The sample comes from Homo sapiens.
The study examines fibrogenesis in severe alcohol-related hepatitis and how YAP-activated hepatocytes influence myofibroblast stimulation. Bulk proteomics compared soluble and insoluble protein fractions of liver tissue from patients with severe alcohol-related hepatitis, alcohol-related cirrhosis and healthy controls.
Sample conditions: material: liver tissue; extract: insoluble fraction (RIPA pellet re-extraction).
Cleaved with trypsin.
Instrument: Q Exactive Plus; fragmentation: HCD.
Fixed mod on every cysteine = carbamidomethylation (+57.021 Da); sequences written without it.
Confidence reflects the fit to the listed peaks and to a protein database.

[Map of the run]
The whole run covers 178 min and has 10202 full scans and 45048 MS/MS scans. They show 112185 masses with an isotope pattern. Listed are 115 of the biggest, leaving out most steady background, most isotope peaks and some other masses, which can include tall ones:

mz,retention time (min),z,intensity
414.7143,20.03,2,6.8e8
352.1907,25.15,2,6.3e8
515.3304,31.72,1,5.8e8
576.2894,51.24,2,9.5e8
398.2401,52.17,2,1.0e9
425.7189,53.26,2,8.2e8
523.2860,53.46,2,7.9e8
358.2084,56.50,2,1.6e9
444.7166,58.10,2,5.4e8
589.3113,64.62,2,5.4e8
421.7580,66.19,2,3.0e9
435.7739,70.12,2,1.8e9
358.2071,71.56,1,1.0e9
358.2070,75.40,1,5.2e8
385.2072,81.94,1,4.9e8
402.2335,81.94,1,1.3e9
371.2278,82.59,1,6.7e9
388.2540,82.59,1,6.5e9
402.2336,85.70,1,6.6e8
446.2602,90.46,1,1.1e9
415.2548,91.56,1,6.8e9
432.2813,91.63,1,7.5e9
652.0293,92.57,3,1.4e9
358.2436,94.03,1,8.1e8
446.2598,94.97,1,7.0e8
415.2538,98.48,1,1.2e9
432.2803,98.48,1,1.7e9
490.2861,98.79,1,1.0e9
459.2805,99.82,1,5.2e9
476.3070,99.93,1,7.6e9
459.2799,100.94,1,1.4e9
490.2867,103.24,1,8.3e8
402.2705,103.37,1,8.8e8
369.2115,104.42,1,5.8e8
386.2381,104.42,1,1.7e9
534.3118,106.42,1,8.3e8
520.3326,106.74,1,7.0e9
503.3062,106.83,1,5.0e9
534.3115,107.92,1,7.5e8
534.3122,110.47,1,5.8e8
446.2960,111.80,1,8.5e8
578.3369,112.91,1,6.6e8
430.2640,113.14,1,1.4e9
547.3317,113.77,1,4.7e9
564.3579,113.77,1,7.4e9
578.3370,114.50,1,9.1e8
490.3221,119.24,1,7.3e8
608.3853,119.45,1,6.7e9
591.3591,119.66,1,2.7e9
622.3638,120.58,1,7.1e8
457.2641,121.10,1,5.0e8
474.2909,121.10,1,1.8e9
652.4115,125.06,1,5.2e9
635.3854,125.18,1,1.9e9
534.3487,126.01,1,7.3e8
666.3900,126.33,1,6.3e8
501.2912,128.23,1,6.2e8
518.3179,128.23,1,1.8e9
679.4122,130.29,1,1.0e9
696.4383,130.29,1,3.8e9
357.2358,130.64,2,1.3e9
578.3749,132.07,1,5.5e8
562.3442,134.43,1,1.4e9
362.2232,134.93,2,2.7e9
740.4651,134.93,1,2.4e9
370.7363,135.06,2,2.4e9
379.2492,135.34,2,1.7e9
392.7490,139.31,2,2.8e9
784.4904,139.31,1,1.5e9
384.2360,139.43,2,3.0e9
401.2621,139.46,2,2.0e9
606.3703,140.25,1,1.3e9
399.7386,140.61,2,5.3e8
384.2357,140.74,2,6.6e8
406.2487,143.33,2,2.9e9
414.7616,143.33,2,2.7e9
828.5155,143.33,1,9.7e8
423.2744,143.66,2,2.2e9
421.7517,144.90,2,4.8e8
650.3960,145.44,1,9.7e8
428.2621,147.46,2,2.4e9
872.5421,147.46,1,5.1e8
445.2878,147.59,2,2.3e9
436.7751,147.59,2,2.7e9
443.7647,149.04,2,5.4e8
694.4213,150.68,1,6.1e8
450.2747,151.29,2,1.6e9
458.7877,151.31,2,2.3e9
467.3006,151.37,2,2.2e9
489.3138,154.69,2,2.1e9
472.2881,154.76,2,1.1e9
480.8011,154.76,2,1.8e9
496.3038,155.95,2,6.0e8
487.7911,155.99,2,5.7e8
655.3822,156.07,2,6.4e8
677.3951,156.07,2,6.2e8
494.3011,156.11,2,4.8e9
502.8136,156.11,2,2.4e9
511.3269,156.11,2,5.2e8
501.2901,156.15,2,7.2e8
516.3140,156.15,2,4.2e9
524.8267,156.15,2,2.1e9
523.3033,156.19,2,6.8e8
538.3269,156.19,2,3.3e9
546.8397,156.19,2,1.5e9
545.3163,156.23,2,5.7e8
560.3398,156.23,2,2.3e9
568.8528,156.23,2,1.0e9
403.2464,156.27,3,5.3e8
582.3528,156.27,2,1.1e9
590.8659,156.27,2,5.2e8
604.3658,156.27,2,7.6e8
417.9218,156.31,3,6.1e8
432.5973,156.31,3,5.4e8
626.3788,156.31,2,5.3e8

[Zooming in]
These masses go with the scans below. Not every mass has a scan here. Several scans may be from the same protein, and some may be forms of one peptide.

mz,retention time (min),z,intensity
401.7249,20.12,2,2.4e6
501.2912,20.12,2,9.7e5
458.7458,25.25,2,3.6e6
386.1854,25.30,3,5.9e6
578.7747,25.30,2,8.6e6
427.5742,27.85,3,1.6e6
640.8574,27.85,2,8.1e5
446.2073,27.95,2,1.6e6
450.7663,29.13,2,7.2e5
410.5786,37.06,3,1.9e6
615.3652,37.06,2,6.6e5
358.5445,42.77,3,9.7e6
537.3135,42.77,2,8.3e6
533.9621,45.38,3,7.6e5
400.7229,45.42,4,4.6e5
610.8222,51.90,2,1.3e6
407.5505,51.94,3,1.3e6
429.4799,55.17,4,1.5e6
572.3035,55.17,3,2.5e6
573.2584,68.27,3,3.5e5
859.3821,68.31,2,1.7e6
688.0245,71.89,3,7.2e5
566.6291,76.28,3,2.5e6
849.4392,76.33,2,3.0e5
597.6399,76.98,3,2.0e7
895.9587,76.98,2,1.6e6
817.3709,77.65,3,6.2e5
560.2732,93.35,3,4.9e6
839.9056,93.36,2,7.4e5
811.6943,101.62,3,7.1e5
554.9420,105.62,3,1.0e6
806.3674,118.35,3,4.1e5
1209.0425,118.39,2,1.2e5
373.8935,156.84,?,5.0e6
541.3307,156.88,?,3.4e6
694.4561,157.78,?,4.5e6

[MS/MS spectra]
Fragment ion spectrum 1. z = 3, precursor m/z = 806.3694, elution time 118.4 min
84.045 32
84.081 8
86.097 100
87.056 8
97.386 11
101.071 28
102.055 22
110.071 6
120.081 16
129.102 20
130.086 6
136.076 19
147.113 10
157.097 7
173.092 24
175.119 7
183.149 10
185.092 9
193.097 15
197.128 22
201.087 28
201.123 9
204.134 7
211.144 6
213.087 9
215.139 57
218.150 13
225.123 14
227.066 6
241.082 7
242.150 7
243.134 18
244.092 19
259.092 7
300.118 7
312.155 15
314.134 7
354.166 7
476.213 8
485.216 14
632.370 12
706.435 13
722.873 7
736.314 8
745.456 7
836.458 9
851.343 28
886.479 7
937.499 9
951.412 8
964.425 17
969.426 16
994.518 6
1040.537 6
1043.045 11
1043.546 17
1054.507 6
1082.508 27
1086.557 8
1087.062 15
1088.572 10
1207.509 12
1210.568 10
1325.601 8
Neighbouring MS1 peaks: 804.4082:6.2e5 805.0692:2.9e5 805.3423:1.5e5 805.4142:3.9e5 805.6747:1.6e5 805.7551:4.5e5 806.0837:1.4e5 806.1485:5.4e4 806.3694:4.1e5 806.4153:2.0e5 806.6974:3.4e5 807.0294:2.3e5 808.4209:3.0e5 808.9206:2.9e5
Labelled peaks: 147.113 -> y1 | 218.150 -> y2 | 736.314 -> y6 | 851.343 -> y7 | 964.425 -> y8 | 1207.509 -> y10 | 225.123 -> b2 | 354.166 -> b3 | 969.426 -> b8 | 485.216 -> b8++ | 1082.508 -> b9 | 1210.568 -> b10 | 1325.601 -> b11 | 129.102 -> y1-H2O | 130.086 -> y1-NH3 | 201.123 -> y2-NH3 | 951.412 -> b8-H2O | 476.213 -> b8-H2O++ | 84.045 -> a1 | 197.128 -> a2 | 84.081 -> imm K-NH3 | 86.097 -> imm L/I | 87.056 -> imm N | 101.071 -> imm Q | 102.055 -> imm E
Suggested sequence: [Gln->pyro-Glu]-QLEEERNSLQDQLDEEMEAK (prob. 90%)

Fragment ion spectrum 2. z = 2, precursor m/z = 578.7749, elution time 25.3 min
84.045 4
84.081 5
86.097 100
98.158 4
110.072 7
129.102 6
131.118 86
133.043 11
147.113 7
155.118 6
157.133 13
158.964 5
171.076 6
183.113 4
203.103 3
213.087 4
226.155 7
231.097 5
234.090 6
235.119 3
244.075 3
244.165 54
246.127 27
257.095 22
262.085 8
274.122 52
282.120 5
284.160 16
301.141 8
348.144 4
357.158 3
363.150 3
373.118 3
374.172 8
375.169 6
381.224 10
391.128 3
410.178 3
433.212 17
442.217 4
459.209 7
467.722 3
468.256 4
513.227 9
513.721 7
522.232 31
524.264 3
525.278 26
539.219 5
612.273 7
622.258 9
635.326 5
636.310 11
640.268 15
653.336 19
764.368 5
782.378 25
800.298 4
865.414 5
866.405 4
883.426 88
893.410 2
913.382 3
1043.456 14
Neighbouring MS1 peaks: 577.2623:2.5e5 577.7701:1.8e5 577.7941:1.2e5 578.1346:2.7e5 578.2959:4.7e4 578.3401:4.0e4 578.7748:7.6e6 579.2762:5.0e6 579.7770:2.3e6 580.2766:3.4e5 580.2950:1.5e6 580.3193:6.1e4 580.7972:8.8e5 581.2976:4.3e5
Labelled peaks: 147.113 -> y1 | 244.165 -> y2 | 381.224 -> y3 | 468.256 -> y4 | 525.278 -> y5 | 653.336 -> y6 | 782.378 -> y7 | 883.426 -> y8 | 442.217 -> y8++ | 1043.456 -> y9 | 522.232 -> y9++ | 274.122 -> b2 | 375.169 -> b3 | 913.382 -> b8 | 129.102 -> y1-H2O | 226.155 -> y2-H2O | 635.326 -> y6-H2O | 636.310 -> y6-NH3 | 764.368 -> y7-H2O | 865.414 -> y8-H2O | 866.405 -> y8-NH3 | 433.212 -> y8-H2O++ | 513.227 -> y9-H2O++ | 513.721 -> y9-NH3++ | 357.158 -> b3-H2O | 246.127 -> a2 | 203.103 -> int. TE-CO | 213.087 -> int. TE-H2O | 231.097 -> int. TE | 234.090 -> int. CT-CO | 235.119 -> int. HP | 244.075 -> int. CT-H2O | 262.085 -> int. CT | 282.120 -> int. GSH | 373.118 -> int. CTE-H2O | 391.128 -> int. CTE | 410.178 -> int. QGSH | 84.045 -> imm E-H2O | 84.081 -> imm K-NH3 | 86.097 -> imm L/I | 110.072 -> imm H | 133.043 -> imm C(cam)
Suggested sequence: LCTEQGSHPK (prob. 99%)

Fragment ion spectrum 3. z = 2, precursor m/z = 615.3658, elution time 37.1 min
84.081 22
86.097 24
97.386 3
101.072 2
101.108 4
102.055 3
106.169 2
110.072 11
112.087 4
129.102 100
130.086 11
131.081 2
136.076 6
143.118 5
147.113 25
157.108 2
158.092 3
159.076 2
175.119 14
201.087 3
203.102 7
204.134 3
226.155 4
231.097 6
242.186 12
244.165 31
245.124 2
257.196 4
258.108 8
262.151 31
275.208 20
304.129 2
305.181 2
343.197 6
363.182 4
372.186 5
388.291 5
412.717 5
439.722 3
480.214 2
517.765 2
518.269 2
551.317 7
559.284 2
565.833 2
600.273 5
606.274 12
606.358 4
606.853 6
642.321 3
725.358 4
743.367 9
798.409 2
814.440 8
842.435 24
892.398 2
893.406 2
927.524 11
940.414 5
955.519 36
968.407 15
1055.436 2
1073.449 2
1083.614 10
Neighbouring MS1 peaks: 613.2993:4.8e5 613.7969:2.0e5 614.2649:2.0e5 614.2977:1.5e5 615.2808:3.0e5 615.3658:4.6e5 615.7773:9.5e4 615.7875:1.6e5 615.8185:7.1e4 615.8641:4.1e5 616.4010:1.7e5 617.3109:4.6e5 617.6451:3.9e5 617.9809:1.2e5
Labelled peaks: 147.113 -> y1 | 275.208 -> y2 | 388.291 -> y3 | 642.321 -> b5 | 743.367 -> b6 | 372.186 -> b6++ | 842.435 -> b7 | 955.519 -> b8 | 1083.614 -> b9 | 129.102 -> y1-H2O | 130.086 -> y1-NH3 | 257.196 -> y2-H2O | 725.358 -> b6-H2O | 363.182 -> b6-H2O++ | 412.717 -> b7-H2O++ | 814.440 -> a7 | 927.524 -> a8 | 606.358 -> precursor-H2O++ | 606.853 -> precursor-NH3++ | 84.081 -> imm K-NH3 | 86.097 -> imm L/I | 101.072 -> imm Q | 101.108 -> imm K | 102.055 -> imm E | 112.087 -> imm R-NH3
Suggested sequence: REQEVTVLKK (prob. 99%)

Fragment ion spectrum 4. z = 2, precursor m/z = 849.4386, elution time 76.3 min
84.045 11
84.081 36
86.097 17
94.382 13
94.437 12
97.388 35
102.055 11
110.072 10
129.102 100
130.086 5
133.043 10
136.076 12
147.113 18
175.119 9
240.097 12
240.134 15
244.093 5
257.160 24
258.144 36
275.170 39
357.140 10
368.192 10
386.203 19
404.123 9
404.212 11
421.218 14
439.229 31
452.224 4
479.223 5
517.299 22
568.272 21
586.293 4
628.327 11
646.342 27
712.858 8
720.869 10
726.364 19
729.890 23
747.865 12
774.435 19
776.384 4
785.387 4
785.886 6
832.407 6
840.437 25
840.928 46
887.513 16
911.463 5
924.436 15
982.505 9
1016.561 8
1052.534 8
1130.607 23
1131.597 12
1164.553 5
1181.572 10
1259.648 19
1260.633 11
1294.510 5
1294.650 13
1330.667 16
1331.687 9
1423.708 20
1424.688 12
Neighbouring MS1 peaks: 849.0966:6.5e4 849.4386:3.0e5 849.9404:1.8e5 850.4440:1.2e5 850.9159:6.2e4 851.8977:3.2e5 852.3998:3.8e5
Labelled peaks: 147.113 -> y1 | 275.170 -> y2 | 404.212 -> y3 | 517.299 -> y4 | 646.342 -> y5 | 774.435 -> y6 | 887.513 -> y7 | 1016.561 -> y8 | 1130.607 -> y9 | 1259.648 -> y10 | 1330.667 -> y11 | 729.890 -> y12++ | 240.097 -> b2 | 368.192 -> b3 | 439.229 -> b4 | 568.272 -> b5 | 924.436 -> b8 | 1052.534 -> b9 | 1181.572 -> b10 | 1294.650 -> b11 | 1423.708 -> b12 | 776.384 -> b13++ | 129.102 -> y1-H2O | 130.086 -> y1-NH3 | 257.160 -> y2-H2O | 258.144 -> y2-NH3 | 386.203 -> y3-H2O | 628.327 -> y5-H2O | 421.218 -> b4-H2O | 1164.553 -> b10-NH3 | 84.045 -> a1 | 840.437 -> precursor-H2O++ | 840.928 -> precursor-NH3++ | 244.093 -> int. EN | 84.081 -> imm K-NH3 | 86.097 -> imm L/I | 102.055 -> imm E
Suggested sequence: [Gln->pyro-Glu]-QQKAENELKELEQK (prob. 99%)

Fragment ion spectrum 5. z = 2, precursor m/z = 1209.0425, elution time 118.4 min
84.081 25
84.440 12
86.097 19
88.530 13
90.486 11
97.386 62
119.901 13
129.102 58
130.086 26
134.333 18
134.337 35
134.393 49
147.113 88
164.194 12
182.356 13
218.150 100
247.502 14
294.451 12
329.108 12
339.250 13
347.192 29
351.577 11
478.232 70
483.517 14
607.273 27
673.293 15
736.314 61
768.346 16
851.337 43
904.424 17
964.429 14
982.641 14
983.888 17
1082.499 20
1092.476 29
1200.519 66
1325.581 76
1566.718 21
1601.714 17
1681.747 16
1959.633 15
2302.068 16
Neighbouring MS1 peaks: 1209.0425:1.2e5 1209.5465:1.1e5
The same neutral mass as scan 1, at another charge and at about the same time. Shared peaks include that scan's b9, b11, y1, y2, y6, y7 and y8.
Labelled peaks: 147.113 -> y1 | 218.150 -> y2 | 347.192 -> y3 | 478.232 -> y4 | 607.273 -> y5 | 736.314 -> y6 | 851.337 -> y7 | 964.429 -> y8 | 1092.476 -> y9 | 768.346 -> b6 | 1082.499 -> b9 | 1325.581 -> b11 | 1566.718 -> b13 | 1681.747 -> b14 | 129.102 -> y1-H2O | 130.086 -> y1-NH3 | 1200.519 -> precursor-NH3++ | 84.081 -> imm K-NH3 | 86.097 -> imm L/I
Suggested sequence: [Gln->pyro-Glu]-QLEEERNSLQDQLDEEMEAK (prob. 99%)

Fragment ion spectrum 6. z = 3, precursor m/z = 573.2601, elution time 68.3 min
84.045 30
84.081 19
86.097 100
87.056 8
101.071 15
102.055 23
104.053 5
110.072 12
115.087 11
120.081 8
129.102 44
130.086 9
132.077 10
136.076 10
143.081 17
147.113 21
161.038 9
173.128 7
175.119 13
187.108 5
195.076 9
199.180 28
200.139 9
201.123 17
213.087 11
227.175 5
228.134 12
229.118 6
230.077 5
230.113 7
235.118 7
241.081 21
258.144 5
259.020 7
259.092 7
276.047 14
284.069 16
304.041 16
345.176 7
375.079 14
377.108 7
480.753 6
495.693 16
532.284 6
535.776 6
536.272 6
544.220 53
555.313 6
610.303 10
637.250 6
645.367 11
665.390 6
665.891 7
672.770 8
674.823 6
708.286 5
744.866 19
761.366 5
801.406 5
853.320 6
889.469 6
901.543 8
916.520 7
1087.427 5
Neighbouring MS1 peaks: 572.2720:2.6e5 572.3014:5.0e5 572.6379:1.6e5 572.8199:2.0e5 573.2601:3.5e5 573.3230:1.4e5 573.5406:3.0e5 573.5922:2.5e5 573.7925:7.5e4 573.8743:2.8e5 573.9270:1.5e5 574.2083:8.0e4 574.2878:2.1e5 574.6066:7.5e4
Labelled peaks: 147.113 -> y1 | 761.366 -> y6 | 889.469 -> y7 | 480.753 -> y8++ | 610.303 -> y10++ | 674.823 -> y11++ | 241.081 -> b2 | 129.102 -> y1-H2O | 130.086 -> y1-NH3 | 258.144 -> y2-NH3 | 535.776 -> y9-H2O++ | 536.272 -> y9-NH3++ | 84.045 -> a1 | 213.087 -> a2 | 84.081 -> imm K-NH3 | 86.097 -> imm L/I | 101.071 -> imm Q | 102.055 -> imm E | 104.053 -> imm M
Suggested sequence: [Gln->pyro-Glu]-QEEEMQAKEDELQK (prob. 99%)

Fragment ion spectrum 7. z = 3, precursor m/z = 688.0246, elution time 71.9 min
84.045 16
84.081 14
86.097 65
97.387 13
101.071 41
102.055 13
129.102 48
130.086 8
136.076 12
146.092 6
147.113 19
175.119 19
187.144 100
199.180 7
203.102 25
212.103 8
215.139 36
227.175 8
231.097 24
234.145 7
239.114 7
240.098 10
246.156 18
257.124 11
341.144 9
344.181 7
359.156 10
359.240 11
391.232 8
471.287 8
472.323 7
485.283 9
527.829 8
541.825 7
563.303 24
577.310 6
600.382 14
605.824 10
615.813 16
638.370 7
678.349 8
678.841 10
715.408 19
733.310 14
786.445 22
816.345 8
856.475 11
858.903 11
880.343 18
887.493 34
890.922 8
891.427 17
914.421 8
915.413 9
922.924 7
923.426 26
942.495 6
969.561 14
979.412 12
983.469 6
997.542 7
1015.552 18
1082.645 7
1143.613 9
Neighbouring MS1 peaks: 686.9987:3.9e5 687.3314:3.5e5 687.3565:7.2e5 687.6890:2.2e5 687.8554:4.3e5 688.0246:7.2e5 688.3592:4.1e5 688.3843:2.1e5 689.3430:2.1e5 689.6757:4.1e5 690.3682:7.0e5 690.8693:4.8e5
Labelled peaks: 147.113 -> y1 | 733.310 -> y6 | 880.343 -> y7 | 979.412 -> y8 | 856.475 -> b7 | 969.561 -> b8 | 485.283 -> b8++ | 1082.645 -> b9 | 541.825 -> b9++ | 129.102 -> y1-H2O | 130.086 -> y1-NH3 | 816.345 -> y7-CH4SO | 915.413 -> y8-CH4SO | 84.045 -> imm E-H2O | 84.081 -> imm K-NH3 | 86.097 -> imm L/I | 101.071 -> imm Q | 102.055 -> imm E
Suggested sequence: IKKLEDEILVM[Oxidation]DDQNNK with an M+1 precursor (prob. 90%)

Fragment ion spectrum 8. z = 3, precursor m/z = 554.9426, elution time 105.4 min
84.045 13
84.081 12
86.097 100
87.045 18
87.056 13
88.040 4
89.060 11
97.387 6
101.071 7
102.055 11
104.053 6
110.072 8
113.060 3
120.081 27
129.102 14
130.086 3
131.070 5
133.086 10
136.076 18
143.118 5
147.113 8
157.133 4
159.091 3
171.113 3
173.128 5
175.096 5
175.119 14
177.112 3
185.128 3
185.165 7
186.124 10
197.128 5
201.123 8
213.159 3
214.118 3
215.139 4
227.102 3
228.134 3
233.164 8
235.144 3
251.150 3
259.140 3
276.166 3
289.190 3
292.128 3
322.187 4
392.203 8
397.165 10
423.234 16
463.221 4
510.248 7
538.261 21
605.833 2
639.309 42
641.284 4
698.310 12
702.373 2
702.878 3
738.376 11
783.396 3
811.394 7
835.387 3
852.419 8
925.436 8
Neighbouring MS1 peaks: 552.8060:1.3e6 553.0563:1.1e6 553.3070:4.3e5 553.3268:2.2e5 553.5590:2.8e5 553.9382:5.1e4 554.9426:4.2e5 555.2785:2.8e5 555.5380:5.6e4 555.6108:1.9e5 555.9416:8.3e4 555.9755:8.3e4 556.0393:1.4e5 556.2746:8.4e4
Labelled peaks: 175.119 -> y1 | 276.166 -> y2 | 423.234 -> y3 | 538.261 -> y4 | 639.309 -> y5 | 738.376 -> y6 | 852.419 -> y7 | 397.165 -> b3 | 510.248 -> b4 | 641.284 -> b5 | 698.310 -> b6 | 811.394 -> b7 | 925.436 -> b8 | 463.221 -> b8++ | 259.140 -> y2-NH3 | 835.387 -> y7-NH3 | 783.396 -> a7 | 143.118 -> int. GI-CO | 171.113 -> int. GI | 173.128 -> int. VT-CO | 186.124 -> int. NV-CO | 201.123 -> int. VT | 214.118 -> int. NV | 228.134 -> int. IN | 251.150 -> int. HL | 86.097 -> imm L/I | 87.056 -> imm N | 88.040 -> imm D | 104.053 -> imm M | 110.072 -> imm H | 120.081 -> imm F
Suggested sequence: VCHLMGINVTDFTR (prob. 99%)

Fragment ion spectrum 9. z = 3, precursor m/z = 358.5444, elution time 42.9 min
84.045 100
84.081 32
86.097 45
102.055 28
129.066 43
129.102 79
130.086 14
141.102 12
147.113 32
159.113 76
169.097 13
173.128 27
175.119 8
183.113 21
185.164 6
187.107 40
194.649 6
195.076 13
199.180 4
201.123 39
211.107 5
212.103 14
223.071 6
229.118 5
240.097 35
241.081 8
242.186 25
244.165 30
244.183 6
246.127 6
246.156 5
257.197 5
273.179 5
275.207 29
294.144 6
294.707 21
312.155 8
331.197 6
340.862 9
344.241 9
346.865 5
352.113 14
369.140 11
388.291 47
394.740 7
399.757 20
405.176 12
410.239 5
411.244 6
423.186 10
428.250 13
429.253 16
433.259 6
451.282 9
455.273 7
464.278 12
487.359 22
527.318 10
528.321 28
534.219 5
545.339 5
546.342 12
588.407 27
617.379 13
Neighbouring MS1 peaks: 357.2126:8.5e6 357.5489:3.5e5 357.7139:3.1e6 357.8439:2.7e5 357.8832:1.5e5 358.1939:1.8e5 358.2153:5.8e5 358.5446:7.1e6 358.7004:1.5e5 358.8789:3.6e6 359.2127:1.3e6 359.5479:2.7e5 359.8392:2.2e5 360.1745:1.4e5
Relative to scan 3, this peptide measures about 156.11 Da lighter. The peaks in common include that scan's y1, y2 and y3.
Labelled peaks: 147.113 -> y1 | 275.207 -> y2 | 388.291 -> y3 | 194.649 -> y3++ | 487.359 -> y4 | 244.183 -> y4++ | 588.407 -> y5 | 294.707 -> y5++ | 344.241 -> y6++ | 129.102 -> y1-H2O | 130.086 -> y1-NH3 | 257.197 -> y2-H2O | 399.757 -> y7-H2O++ | 464.278 -> y8-NH3++ | 240.097 -> b2-H2O | 241.081 -> b2-NH3 | 369.140 -> b3-H2O | 102.055 -> a1 | 84.045 -> imm E-H2O | 84.081 -> imm K-NH3 | 86.097 -> imm L/I
Suggested sequence: EQEVTVLKK (prob. 99%)

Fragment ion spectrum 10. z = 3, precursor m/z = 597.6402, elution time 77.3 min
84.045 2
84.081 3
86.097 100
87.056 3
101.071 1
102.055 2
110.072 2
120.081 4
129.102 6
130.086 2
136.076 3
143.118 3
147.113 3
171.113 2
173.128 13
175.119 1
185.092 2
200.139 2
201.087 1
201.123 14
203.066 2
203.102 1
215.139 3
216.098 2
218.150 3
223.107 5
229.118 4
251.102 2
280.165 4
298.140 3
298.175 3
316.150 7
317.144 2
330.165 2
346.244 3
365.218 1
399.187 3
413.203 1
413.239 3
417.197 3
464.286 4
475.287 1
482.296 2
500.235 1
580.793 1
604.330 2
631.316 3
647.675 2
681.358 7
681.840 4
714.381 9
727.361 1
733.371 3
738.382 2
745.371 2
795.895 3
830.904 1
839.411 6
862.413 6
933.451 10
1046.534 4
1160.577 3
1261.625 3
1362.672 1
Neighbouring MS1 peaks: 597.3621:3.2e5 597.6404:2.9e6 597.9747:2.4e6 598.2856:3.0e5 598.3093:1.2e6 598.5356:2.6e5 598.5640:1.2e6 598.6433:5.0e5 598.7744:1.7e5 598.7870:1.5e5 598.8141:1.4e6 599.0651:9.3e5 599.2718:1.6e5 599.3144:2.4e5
Labelled peaks: 147.113 -> y1 | 218.150 -> y2 | 346.244 -> y3 | 475.287 -> y4 | 604.330 -> y5 | 733.371 -> y6 | 862.413 -> y7 | 933.451 -> y8 | 1046.534 -> y9 | 1160.577 -> y10 | 580.793 -> y10++ | 1261.625 -> y11 | 631.316 -> y11++ | 1362.672 -> y12 | 681.840 -> y12++ | 738.382 -> y13++ | 795.895 -> y14++ | 839.411 -> y15++ | 201.123 -> b2 | 316.150 -> b3 | 745.371 -> b7 | 129.102 -> y1-H2O | 130.086 -> y1-NH3 | 200.139 -> y2-H2O | 830.904 -> y15-NH3++ | 298.140 -> b3-H2O | 727.361 -> b7-H2O | 173.128 -> a2 | 185.092 -> int. TT-H2O | 201.087 -> int. AE | 203.066 -> int. SD | 203.102 -> int. TT | 215.139 -> int. LT | 216.098 -> int. TN | 229.118 -> int. DL | 317.144 -> int. TTN | 330.165 -> int. DLT | 417.197 -> int. SDLT | 84.045 -> imm E-H2O | 84.081 -> imm K-NH3 | 86.097 -> imm L/I | 87.056 -> imm N | 102.055 -> imm E
Suggested sequence: ISDLTTNLAEEEEKAK (prob. 99%)

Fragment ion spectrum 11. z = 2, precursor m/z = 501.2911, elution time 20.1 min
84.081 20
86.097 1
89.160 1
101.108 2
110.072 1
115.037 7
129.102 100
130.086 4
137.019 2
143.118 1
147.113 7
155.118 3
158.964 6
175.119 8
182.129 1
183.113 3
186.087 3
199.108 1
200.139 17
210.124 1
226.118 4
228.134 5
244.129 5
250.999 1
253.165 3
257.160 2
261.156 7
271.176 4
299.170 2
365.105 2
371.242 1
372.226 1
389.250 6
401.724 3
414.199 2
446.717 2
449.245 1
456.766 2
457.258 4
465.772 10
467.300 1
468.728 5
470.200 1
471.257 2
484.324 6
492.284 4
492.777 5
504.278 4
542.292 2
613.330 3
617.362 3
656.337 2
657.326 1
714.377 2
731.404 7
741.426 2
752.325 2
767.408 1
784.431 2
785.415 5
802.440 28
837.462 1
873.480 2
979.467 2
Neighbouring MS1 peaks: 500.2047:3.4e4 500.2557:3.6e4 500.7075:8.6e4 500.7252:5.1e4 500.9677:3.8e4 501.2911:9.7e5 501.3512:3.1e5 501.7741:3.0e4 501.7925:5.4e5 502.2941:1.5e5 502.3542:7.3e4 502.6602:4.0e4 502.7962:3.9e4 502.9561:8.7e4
Labelled peaks: 147.113 -> y1 | 261.156 -> y2 | 389.250 -> y3 | 504.278 -> y4 | 617.362 -> y5 | 731.404 -> y6 | 802.440 -> y7 | 401.724 -> y7++ | 465.772 -> y8++ | 200.139 -> b2 | 271.176 -> b3 | 613.330 -> b6 | 741.426 -> b7 | 129.102 -> y1-H2O | 130.086 -> y1-NH3 | 244.129 -> y2-NH3 | 371.242 -> y3-H2O | 372.226 -> y3-NH3 | 714.377 -> y6-NH3 | 784.431 -> y7-H2O | 785.415 -> y7-NH3 | 456.766 -> y8-H2O++ | 457.258 -> y8-NH3++ | 182.129 -> b2-H2O | 183.113 -> b2-NH3 | 253.165 -> b3-H2O | 837.462 -> b8-H2O | 492.284 -> precursor-H2O++ | 492.777 -> precursor-NH3++ | 186.087 -> int. AN | 228.134 -> int. NL | 299.170 -> int. ANL | 414.199 -> int. ANLD | 471.257 -> int. NLDK | 84.081 -> imm K-NH3 | 86.097 -> imm L/I | 101.108 -> imm K
Suggested sequence: AKANLDKNK (prob. 99%)

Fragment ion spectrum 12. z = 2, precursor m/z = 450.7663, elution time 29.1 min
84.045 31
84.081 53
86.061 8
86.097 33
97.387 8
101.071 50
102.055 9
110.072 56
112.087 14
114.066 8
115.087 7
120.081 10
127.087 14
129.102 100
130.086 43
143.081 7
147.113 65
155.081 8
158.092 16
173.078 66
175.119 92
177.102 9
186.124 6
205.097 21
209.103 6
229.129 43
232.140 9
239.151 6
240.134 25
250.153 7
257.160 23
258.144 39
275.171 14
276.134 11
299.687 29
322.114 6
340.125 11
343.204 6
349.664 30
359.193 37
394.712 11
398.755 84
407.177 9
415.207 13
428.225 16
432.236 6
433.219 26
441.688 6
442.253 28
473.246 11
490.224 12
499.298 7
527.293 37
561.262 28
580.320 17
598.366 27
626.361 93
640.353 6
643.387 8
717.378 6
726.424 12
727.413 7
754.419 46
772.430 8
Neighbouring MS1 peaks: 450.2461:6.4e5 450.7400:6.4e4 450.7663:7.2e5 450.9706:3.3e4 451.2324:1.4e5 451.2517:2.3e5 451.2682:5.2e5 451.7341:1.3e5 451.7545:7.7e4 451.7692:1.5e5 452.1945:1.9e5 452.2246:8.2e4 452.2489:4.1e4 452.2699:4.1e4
Labelled peaks: 147.113 -> y1 | 275.171 -> y2 | 428.225 -> b4 | 527.293 -> b5 | 626.361 -> b6 | 754.419 -> b7 | 130.086 -> y1-NH3 | 257.160 -> y2-H2O | 258.144 -> y2-NH3 | 726.424 -> y6-H2O | 727.413 -> y6-NH3 | 129.102 -> a2 | 499.298 -> a5 | 598.366 -> a6 | 442.253 -> precursor-NH3++ | 84.045 -> imm Q-NH3 | 84.081 -> imm K-NH3 | 101.071 -> imm Q | 112.087 -> imm R-NH3
Suggested sequence: VGRDVVQK (prob. 99%)

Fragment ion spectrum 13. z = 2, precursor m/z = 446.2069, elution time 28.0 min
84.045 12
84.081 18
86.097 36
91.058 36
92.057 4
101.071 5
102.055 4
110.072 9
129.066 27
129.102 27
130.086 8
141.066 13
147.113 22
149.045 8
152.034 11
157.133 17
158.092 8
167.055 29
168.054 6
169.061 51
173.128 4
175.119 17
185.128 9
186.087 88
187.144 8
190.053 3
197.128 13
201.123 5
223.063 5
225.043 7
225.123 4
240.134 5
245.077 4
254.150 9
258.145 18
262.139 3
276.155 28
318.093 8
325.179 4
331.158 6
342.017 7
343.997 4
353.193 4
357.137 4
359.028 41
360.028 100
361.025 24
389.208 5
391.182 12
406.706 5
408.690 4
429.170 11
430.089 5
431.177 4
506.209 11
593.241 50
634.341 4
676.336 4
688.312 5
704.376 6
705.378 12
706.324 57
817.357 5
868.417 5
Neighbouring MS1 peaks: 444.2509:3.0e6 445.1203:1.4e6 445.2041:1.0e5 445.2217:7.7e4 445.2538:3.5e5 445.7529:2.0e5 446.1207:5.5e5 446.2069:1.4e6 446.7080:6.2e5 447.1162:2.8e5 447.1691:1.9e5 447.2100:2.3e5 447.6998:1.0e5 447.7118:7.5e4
Labelled peaks: 147.113 -> y1 | 276.155 -> y2 | 391.182 -> y3 | 506.209 -> y4 | 593.241 -> y5 | 706.324 -> y6 | 186.087 -> b2 | 129.102 -> y1-H2O | 130.086 -> y1-NH3 | 258.145 -> y2-H2O | 688.312 -> y6-H2O | 817.357 -> y7-NH3 | 408.690 -> y7-H2O++ | 169.061 -> b2-NH3 | 158.092 -> a2 | 173.128 -> int. LS-CO | 201.123 -> int. LS | 245.077 -> int. DE | 318.093 -> int. SDD | 431.177 -> int. LSDD | 84.045 -> imm E-H2O | 84.081 -> imm K-NH3 | 86.097 -> imm L/I | 101.071 -> imm Q | 102.055 -> imm E
Suggested sequence: GQLSDDEK (prob. 99%)

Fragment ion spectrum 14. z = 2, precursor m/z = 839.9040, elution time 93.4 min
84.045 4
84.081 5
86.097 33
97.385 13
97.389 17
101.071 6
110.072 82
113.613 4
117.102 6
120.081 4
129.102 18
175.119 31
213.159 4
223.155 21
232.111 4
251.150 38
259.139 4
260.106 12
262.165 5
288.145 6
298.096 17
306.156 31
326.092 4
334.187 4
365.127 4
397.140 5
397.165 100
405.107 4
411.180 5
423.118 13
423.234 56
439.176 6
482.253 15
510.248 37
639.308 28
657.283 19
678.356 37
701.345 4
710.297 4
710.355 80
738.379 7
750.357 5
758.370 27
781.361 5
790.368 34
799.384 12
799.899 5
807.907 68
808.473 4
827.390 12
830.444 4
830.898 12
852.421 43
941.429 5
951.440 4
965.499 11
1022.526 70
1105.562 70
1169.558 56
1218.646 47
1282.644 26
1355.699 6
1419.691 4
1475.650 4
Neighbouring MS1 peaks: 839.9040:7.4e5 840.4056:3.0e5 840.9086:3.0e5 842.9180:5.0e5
Against scan 8, the neutral mass is about 15.99 Da heavier. Shared peaks include that scan's b3, b4, y1, y3, y5, y6 and y7. Shifted by that mass: that scan's b5 to 657.283, b7 to 827.390, b8 to 941.429.
Labelled peaks: 175.119 -> y1 | 423.234 -> y3 | 639.308 -> y5 | 738.379 -> y6 | 852.421 -> y7 | 965.499 -> y8 | 1022.526 -> y9 | 1169.558 -> y10 | 1282.644 -> y11 | 1419.691 -> y12 | 710.355 -> y12++ | 790.368 -> y13++ | 260.106 -> b2 | 397.165 -> b3 | 510.248 -> b4 | 657.283 -> b5 | 827.390 -> b7 | 941.429 -> b8 | 259.139 -> y2-NH3 | 1105.562 -> y10-CH4SO | 1218.646 -> y11-CH4SO | 1355.699 -> y12-CH4SO | 678.356 -> y12-CH4SO++ | 701.345 -> y12-H2O++ | 758.370 -> y13-CH4SO++ | 781.361 -> y13-H2O++ | 232.111 -> a2 | 482.253 -> a4 | 807.907 -> precursor-CH4SO++ | 830.898 -> precursor-H2O++ | 223.155 -> int. HL-CO | 251.150 -> int. HL | 298.096 -> int. CH | 411.180 -> int. CHL | 86.097 -> imm L/I | 110.072 -> imm H | 120.081 -> imm F
Suggested sequence: VCHLM[Oxidation]GINVTDFTR (prob. 99%)

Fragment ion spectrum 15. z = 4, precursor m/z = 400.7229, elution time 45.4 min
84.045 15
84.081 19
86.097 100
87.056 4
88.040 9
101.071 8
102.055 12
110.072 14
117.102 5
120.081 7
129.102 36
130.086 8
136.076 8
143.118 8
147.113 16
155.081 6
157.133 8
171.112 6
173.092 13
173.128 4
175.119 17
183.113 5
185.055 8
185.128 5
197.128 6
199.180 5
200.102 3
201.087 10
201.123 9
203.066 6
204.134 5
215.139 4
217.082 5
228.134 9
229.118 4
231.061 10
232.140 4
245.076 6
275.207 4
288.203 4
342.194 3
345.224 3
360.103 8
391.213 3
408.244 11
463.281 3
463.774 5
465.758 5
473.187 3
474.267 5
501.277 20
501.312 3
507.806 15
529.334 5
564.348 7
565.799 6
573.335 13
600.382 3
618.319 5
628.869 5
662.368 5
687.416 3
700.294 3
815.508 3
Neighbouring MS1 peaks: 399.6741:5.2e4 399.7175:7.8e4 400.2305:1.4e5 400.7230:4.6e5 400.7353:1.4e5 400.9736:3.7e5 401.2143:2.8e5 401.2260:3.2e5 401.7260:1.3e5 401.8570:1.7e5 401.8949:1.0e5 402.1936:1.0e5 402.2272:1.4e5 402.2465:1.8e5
Labelled peaks: 147.113 -> y1 | 275.207 -> y2 | 687.416 -> y6 | 815.508 -> y7 | 507.806 -> y9++ | 564.348 -> y10++ | 628.869 -> y11++ | 229.118 -> b2 | 473.187 -> b4 | 129.102 -> y1-H2O | 130.086 -> y1-NH3 | 463.774 -> y8-NH3++ | 201.123 -> a2 | 360.103 -> int. DDE | 84.045 -> imm E-H2O | 84.081 -> imm K-NH3 | 86.097 -> imm L/I | 87.056 -> imm N | 88.040 -> imm D | 101.071 -> imm Q | 102.055 -> imm E
Suggested sequence: LDDEIAQKNNALKK (prob. 99%)

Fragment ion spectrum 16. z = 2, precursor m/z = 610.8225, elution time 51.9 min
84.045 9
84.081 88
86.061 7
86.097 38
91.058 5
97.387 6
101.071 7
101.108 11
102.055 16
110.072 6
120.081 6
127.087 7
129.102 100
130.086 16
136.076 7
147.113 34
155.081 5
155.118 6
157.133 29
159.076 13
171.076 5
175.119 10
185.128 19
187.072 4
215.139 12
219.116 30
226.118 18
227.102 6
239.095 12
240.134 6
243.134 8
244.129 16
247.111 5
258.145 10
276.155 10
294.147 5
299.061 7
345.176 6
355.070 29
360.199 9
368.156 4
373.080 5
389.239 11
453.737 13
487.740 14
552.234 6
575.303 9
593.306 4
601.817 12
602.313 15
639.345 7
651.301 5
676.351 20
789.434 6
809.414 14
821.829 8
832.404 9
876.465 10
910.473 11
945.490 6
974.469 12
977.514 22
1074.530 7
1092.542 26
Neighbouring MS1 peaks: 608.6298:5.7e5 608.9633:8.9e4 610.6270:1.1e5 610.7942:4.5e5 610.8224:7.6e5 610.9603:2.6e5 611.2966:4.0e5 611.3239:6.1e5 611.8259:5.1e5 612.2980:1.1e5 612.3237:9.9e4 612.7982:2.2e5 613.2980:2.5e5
Labelled peaks: 147.113 -> y1 | 276.155 -> y2 | 389.239 -> y3 | 575.303 -> y5 | 676.351 -> y6 | 789.434 -> y7 | 876.465 -> y8 | 977.514 -> y9 | 1092.542 -> y10 | 244.129 -> b2 | 345.176 -> b3 | 832.404 -> b8 | 945.490 -> b9 | 1074.530 -> b10 | 129.102 -> y1-H2O | 130.086 -> y1-NH3 | 258.145 -> y2-H2O | 226.118 -> b2-H2O | 227.102 -> b2-NH3 | 101.108 -> a1 | 601.817 -> precursor-H2O++ | 602.313 -> precursor-NH3++ | 84.045 -> imm E-H2O | 84.081 -> imm K-NH3 | 86.097 -> imm L/I | 102.055 -> imm E
Suggested sequence: KDTSITGELEK (prob. 99%)

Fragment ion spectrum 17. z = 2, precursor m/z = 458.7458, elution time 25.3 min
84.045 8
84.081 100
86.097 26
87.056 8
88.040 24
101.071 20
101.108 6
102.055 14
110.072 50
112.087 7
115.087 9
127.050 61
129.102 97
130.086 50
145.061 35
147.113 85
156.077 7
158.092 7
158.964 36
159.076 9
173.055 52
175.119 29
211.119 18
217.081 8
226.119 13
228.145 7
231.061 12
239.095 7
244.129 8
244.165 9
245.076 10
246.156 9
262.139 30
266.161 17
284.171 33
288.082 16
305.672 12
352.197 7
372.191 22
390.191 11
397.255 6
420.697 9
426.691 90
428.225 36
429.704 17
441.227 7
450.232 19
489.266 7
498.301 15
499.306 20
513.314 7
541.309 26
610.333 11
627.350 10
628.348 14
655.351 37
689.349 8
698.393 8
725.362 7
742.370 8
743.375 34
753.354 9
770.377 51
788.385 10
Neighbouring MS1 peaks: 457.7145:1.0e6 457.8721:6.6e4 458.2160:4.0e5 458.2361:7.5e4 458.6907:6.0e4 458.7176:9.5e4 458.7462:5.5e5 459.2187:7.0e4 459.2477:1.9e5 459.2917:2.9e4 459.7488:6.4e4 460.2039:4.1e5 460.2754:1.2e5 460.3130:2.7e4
Labelled peaks: 147.113 -> y1 | 262.139 -> y2 | 489.266 -> y4 | 689.349 -> y6 | 228.145 -> b2 | 428.225 -> b4 | 541.309 -> b5 | 655.351 -> b6 | 770.377 -> b7 | 129.102 -> y1-H2O | 130.086 -> y1-NH3 | 244.129 -> y2-H2O | 211.119 -> b2-NH3 | 753.354 -> b7-NH3 | 513.314 -> a5 | 450.232 -> precursor-NH3++ | 84.045 -> imm E-H2O | 84.081 -> imm K-NH3 | 86.097 -> imm L/I | 87.056 -> imm N | 88.040 -> imm D | 101.108 -> imm K | 102.055 -> imm E | 112.087 -> imm R-NH3
Suggested sequence: ARAELNDK (prob. 99%)
Probably co-isolated: GDDETLHK [z=2] - 173.055 -> b2 | 284.171 -> y2 | 288.082 -> b3 | 397.255 -> y3 | 498.301 -> y4 | 742.370 -> y6

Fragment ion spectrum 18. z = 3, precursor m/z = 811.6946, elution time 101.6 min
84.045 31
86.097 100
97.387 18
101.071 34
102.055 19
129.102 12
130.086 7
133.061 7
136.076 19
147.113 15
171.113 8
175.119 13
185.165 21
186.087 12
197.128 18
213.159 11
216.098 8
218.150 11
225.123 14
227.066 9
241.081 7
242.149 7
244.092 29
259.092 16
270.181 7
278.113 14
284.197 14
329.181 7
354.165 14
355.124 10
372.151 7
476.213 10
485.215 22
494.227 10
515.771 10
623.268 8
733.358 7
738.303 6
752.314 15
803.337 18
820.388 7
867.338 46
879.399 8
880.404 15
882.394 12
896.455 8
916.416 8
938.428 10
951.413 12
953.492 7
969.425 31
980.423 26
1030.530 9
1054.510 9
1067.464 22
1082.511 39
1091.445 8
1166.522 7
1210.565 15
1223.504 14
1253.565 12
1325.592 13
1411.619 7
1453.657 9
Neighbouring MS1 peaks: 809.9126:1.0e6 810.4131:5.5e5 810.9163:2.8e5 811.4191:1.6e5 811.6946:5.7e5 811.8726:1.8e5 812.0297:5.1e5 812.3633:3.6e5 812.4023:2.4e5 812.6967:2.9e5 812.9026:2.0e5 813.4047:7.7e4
Against scan 1, the neutral mass is about 15.98 Da heavier. Shared peaks include that scan's b3, b8, b8++, b9, b10, b11, y1 and y2. Shifted by that mass: scan 1's y7 to 867.338, y8 to 980.423, y10 to 1223.504.
Labelled peaks: 147.113 -> y1 | 218.150 -> y2 | 494.227 -> y4 | 623.268 -> y5 | 752.314 -> y6 | 867.338 -> y7 | 980.423 -> y8 | 1223.504 -> y10 | 225.123 -> b2 | 354.165 -> b3 | 882.394 -> b7 | 969.425 -> b8 | 485.215 -> b8++ | 1082.511 -> b9 | 1210.565 -> b10 | 1325.592 -> b11 | 1453.657 -> b12 | 129.102 -> y1-H2O | 130.086 -> y1-NH3 | 329.181 -> y3-H2O | 476.213 -> y4-H2O | 803.337 -> y7-CH4SO | 1091.445 -> y9-NH3 | 951.413 -> b8-H2O | 84.045 -> a1 | 197.128 -> a2 | 1054.510 -> a9 | 216.098 -> int. QD-CO | 241.081 -> int. EE-H2O | 242.149 -> int. LQ | 244.092 -> int. QD | 259.092 -> int. EE | 372.151 -> int. QDQ | 86.097 -> imm L/I | 101.071 -> imm Q | 102.055 -> imm E
Suggested sequence: [Gln->pyro-Glu]-QLEEERNSLQDQLDEEM[Oxidation]EAK (prob. 99%)

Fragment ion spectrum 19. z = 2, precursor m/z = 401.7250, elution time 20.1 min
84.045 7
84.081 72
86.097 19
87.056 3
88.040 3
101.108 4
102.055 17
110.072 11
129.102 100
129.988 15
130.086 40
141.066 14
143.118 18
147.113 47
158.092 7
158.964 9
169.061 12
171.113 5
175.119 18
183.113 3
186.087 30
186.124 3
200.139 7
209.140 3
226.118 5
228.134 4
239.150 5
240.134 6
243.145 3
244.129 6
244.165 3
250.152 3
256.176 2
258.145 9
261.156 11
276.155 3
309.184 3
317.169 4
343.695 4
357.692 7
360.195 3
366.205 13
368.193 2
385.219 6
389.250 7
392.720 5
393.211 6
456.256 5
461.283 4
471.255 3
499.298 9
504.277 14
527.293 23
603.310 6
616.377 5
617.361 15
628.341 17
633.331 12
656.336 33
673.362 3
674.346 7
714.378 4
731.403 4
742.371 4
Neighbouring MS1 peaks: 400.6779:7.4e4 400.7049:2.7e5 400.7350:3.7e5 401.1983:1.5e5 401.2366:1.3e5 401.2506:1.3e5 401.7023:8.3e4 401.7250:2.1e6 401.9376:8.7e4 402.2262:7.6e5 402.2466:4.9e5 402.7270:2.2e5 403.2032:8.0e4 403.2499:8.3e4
Against scan 11, this peptide measures about 199.13 Da lighter. Shared peaks include scan 11's y1, y2, y3, y4, y5 and y6. Moved by the same mass, divided by the ion's charge: that scan's y8++ to 366.205 (y6++ here).
Labelled peaks: 147.113 -> y1 | 261.156 -> y2 | 389.250 -> y3 | 504.277 -> y4 | 617.361 -> y5 | 309.184 -> y5++ | 731.403 -> y6 | 366.205 -> y6++ | 186.087 -> b2 | 656.336 -> b6 | 129.102 -> y1-H2O | 130.086 -> y1-NH3 | 243.145 -> y2-H2O | 244.129 -> y2-NH3 | 714.378 -> y6-NH3 | 357.692 -> y6-NH3++ | 169.061 -> b2-NH3 | 158.092 -> a2 | 628.341 -> a6 | 392.720 -> precursor-H2O++ | 393.211 -> precursor-NH3++ | 471.255 -> int. NLDK | 84.081 -> imm K-NH3 | 86.097 -> imm L/I | 87.056 -> imm N | 88.040 -> imm D | 101.108 -> imm K
Suggested sequence: ANLDKNK (prob. 99%)

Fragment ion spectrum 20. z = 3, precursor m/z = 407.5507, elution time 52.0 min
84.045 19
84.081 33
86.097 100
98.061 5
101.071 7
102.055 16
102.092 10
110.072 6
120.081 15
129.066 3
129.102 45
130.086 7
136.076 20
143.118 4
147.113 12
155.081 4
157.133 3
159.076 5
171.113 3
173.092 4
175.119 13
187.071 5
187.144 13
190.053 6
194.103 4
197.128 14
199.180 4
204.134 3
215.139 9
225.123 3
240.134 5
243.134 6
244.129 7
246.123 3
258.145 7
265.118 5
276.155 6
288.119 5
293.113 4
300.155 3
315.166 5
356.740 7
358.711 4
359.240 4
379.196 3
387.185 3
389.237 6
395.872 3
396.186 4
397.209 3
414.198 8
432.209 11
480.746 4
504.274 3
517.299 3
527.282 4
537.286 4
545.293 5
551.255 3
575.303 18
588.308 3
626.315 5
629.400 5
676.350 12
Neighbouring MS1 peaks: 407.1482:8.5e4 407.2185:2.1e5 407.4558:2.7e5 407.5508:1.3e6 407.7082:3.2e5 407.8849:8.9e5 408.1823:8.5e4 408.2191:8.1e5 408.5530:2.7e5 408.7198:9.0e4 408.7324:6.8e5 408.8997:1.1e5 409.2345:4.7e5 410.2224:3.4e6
The same neutral mass as scan 16, at another charge and at about the same time. Shared peaks include scan 16's b2, y1, y2, y3, y5 and y6.
Labelled peaks: 147.113 -> y1 | 276.155 -> y2 | 389.237 -> y3 | 575.303 -> y5 | 676.350 -> y6 | 244.129 -> b2 | 173.092 -> b3++ | 432.209 -> b4 | 545.293 -> b5 | 129.102 -> y1-H2O | 130.086 -> y1-NH3 | 258.145 -> y2-H2O | 480.746 -> y9-NH3++ | 414.198 -> b4-H2O | 527.282 -> b5-H2O | 517.299 -> a5 | 288.119 -> int. TGE | 300.155 -> int. GEL | 84.045 -> imm E-H2O | 84.081 -> imm K-NH3 | 86.097 -> imm L/I | 102.055 -> imm E
Suggested sequence: KDTSITGELEK (prob. 99%)

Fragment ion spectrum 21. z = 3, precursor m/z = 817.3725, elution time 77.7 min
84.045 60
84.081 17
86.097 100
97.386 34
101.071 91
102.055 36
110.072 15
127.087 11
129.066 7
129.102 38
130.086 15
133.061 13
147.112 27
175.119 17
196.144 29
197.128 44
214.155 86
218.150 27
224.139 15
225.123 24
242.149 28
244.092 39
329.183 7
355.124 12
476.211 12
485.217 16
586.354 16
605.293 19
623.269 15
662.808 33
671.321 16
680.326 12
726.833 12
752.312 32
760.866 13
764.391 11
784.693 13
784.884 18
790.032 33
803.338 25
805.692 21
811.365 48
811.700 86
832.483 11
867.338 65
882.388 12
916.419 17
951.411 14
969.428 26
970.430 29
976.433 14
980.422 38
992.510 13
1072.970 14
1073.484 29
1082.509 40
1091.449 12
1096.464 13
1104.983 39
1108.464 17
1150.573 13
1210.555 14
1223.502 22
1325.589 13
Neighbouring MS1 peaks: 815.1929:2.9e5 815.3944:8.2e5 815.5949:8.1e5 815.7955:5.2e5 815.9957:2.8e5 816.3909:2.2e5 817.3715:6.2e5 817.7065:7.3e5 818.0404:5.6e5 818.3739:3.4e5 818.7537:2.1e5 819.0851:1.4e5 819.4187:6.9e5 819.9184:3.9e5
Against scan 18, the neutral mass is about 17.03 Da heavier. Shared peaks include scan 18's y1, y2, y5, y6, y7, y8 and y10. Shifted by that mass: scan 18's b2 to 242.149.
Labelled peaks: 147.112 -> y1 | 218.150 -> y2 | 623.269 -> y5 | 752.312 -> y6 | 867.338 -> y7 | 980.422 -> y8 | 1223.502 -> y10 | 1104.983 -> y18++ | 242.149 -> b2 | 129.102 -> y1-H2O | 130.086 -> y1-NH3 | 329.183 -> y3-H2O | 803.338 -> y7-CH4SO | 916.419 -> y8-CH4SO | 1091.449 -> y9-NH3 | 1096.464 -> y18-NH3++ | 224.139 -> b2-H2O | 225.123 -> b2-NH3 | 882.388 -> b7-NH3 | 969.428 -> b8-NH3 | 485.217 -> b8-NH3++ | 1082.509 -> b9-NH3 | 605.293 -> b10-H2O++ | 1325.589 -> b11-NH3 | 662.808 -> b11-H2O++ | 726.833 -> b12-H2O++ | 970.430 -> b16-NH3++ | 101.071 -> a1 | 214.155 -> a2 | 811.365 -> precursor-H2O+++ | 811.700 -> precursor-NH3+++ | 244.092 -> int. QD | 84.045 -> imm E-H2O | 84.081 -> imm K-NH3 | 86.097 -> imm L/I | 102.055 -> imm E
Suggested sequence: QLEEERNSLQDQLDEEM[Oxidation]EAK (prob. 90%)

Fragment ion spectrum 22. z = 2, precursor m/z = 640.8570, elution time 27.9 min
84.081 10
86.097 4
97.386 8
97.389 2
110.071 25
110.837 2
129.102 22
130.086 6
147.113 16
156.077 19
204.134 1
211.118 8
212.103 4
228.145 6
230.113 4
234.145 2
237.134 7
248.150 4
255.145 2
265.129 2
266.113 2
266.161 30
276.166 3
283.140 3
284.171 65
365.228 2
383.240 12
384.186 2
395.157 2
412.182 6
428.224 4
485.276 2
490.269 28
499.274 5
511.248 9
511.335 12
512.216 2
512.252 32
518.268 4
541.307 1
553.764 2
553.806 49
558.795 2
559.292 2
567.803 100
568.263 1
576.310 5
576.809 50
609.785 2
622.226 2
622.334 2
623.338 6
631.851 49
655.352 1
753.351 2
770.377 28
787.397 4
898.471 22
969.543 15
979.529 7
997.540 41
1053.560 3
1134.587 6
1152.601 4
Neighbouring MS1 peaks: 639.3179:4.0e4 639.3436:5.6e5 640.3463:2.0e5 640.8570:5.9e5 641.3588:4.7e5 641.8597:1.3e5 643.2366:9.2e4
Against scan 17, this peptide measures about 364.22 Da heavier. The peaks in common include that scan's b2, b4, b5, b6, b7 and y1. Moved by the same mass: that scan's y6 to 1053.560 (y9 here).
Labelled peaks: 147.113 -> y1 | 284.171 -> y2 | 383.240 -> y3 | 511.335 -> y4 | 1053.560 -> y9 | 228.145 -> b2 | 428.224 -> b4 | 541.307 -> b5 | 655.352 -> b6 | 770.377 -> b7 | 898.471 -> b8 | 997.540 -> b9 | 499.274 -> b9++ | 567.803 -> b10++ | 129.102 -> y1-H2O | 130.086 -> y1-NH3 | 266.161 -> y2-H2O | 365.228 -> y3-H2O | 211.118 -> b2-NH3 | 753.351 -> b7-NH3 | 979.529 -> b9-H2O | 490.269 -> b9-H2O++ | 558.795 -> b10-H2O++ | 559.292 -> b10-NH3++ | 969.543 -> a9 | 631.851 -> precursor-H2O++ | 237.134 -> int. VH | 84.081 -> imm K-NH3 | 86.097 -> imm L/I | 110.071 -> imm H
Suggested sequence: ARAELNDKVHK (prob. 99%)

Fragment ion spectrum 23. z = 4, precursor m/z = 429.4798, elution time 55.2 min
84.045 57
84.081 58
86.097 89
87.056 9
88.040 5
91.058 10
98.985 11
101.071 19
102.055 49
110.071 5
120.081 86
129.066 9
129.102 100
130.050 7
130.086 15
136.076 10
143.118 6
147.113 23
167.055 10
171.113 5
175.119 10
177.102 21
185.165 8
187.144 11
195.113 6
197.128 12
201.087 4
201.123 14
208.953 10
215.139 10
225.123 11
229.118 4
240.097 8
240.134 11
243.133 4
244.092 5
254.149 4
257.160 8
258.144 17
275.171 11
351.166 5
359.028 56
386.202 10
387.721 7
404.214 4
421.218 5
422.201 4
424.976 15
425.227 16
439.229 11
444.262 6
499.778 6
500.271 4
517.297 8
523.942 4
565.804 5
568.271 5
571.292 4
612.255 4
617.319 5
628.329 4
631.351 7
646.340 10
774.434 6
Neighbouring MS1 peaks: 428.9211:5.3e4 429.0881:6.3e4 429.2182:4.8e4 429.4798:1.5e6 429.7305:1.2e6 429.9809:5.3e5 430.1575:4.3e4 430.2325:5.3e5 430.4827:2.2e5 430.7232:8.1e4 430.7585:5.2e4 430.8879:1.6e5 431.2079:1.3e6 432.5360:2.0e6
Compared with scan 4, this peptide measures about 17.03 Da heavier. Shared peaks include that scan's y1, y2, y3, y4, y5 and y6.
Labelled peaks: 147.113 -> y1 | 275.171 -> y2 | 404.214 -> y3 | 517.297 -> y4 | 646.340 -> y5 | 774.434 -> y6 | 387.721 -> y6++ | 444.262 -> y7++ | 565.804 -> y9++ | 129.102 -> y1-H2O | 130.086 -> y1-NH3 | 257.160 -> y2-H2O | 258.144 -> y2-NH3 | 386.202 -> y3-H2O | 500.271 -> y4-NH3 | 628.329 -> y5-H2O | 499.778 -> y8-H2O++ | 240.097 -> b2-NH3 | 439.229 -> b4-NH3 | 568.271 -> b5-NH3 | 101.071 -> a1 | 424.976 -> precursor-H2O++++ | 425.227 -> precursor-NH3++++ | 84.045 -> imm E-H2O | 84.081 -> imm K-NH3 | 86.097 -> imm L/I | 87.056 -> imm N | 102.055 -> imm E
Suggested sequence: QQKAENELKELEQK (prob. 99%)

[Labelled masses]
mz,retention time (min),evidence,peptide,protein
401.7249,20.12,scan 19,ANLDKNK,MYH11
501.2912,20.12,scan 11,AKANLDKNK,MYH11
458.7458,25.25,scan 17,ARAELNDK,MYH11
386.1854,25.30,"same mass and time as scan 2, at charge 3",LCTEQGSHPK,MYH11
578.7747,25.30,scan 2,LCTEQGSHPK,MYH11
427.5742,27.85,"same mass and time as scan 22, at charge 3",ARAELNDKVHK,MYH11
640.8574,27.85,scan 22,ARAELNDKVHK,MYH11
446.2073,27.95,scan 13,GQLSDDEK,MYH11
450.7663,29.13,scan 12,VGRDVVQK,MYH11
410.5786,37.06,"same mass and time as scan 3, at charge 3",REQEVTVLKK,MYH11
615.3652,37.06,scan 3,REQEVTVLKK,MYH11
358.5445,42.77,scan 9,EQEVTVLKK,MYH11
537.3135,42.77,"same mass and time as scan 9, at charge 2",EQEVTVLKK,MYH11
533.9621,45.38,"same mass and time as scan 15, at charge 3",LDDEIAQKNNALKK,MYH11
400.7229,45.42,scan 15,LDDEIAQKNNALKK,MYH11
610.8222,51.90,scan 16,KDTSITGELEK,MYH11
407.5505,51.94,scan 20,KDTSITGELEK,MYH11
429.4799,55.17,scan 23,QQKAENELKELEQK,MYH11
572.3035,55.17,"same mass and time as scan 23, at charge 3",QQKAENELKELEQK,MYH11
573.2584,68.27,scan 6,[Gln->pyro-Glu]-QEEEMQAKEDELQK,MYH11
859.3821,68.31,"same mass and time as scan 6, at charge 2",[Gln->pyro-Glu]-QEEEMQAKEDELQK,MYH11
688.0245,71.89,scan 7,IKKLEDEILVM[Oxidation]DDQNNK with an M+1 precursor,MYH11
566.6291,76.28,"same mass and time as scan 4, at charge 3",[Gln->pyro-Glu]-QQKAENELKELEQK,MYH11
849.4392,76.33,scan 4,[Gln->pyro-Glu]-QQKAENELKELEQK,MYH11
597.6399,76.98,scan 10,ISDLTTNLAEEEEKAK,MYH11
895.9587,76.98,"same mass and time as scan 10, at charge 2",ISDLTTNLAEEEEKAK,MYH11
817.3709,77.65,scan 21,QLEEERNSLQDQLDEEM[Oxidation]EAK,MYH11
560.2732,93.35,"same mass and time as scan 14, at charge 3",VCHLM[Oxidation]GINVTDFTR,MYH11
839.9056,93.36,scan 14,VCHLM[Oxidation]GINVTDFTR,MYH11
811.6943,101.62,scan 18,[Gln->pyro-Glu]-QLEEERNSLQDQLDEEM[Oxidation]EAK,MYH11
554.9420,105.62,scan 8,VCHLMGINVTDFTR,MYH11
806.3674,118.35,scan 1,[Gln->pyro-Glu]-QLEEERNSLQDQLDEEMEAK,MYH11
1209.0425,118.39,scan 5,[Gln->pyro-Glu]-QLEEERNSLQDQLDEEMEAK,MYH11
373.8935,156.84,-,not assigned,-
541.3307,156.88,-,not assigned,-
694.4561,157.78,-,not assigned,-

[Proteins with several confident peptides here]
- Scans 1, 2, 3, 4, 5, 6, 7, 8, 9, 10, 11, 12, 13, 14, 15, 16, 17, 18, 19, 20, 21, 22 and 23: 17 peptides of Myosin-11 (MYH11, P35749). These scans cover residues 5-12, 206-216, 381-394, 403-410, 553-562, 850-863, 868-881, 980-996, 1008-1023, 1099-1112, 1172-1181, 1218-1226, 1274-1284 and 1340-1359 of its 1972 residues.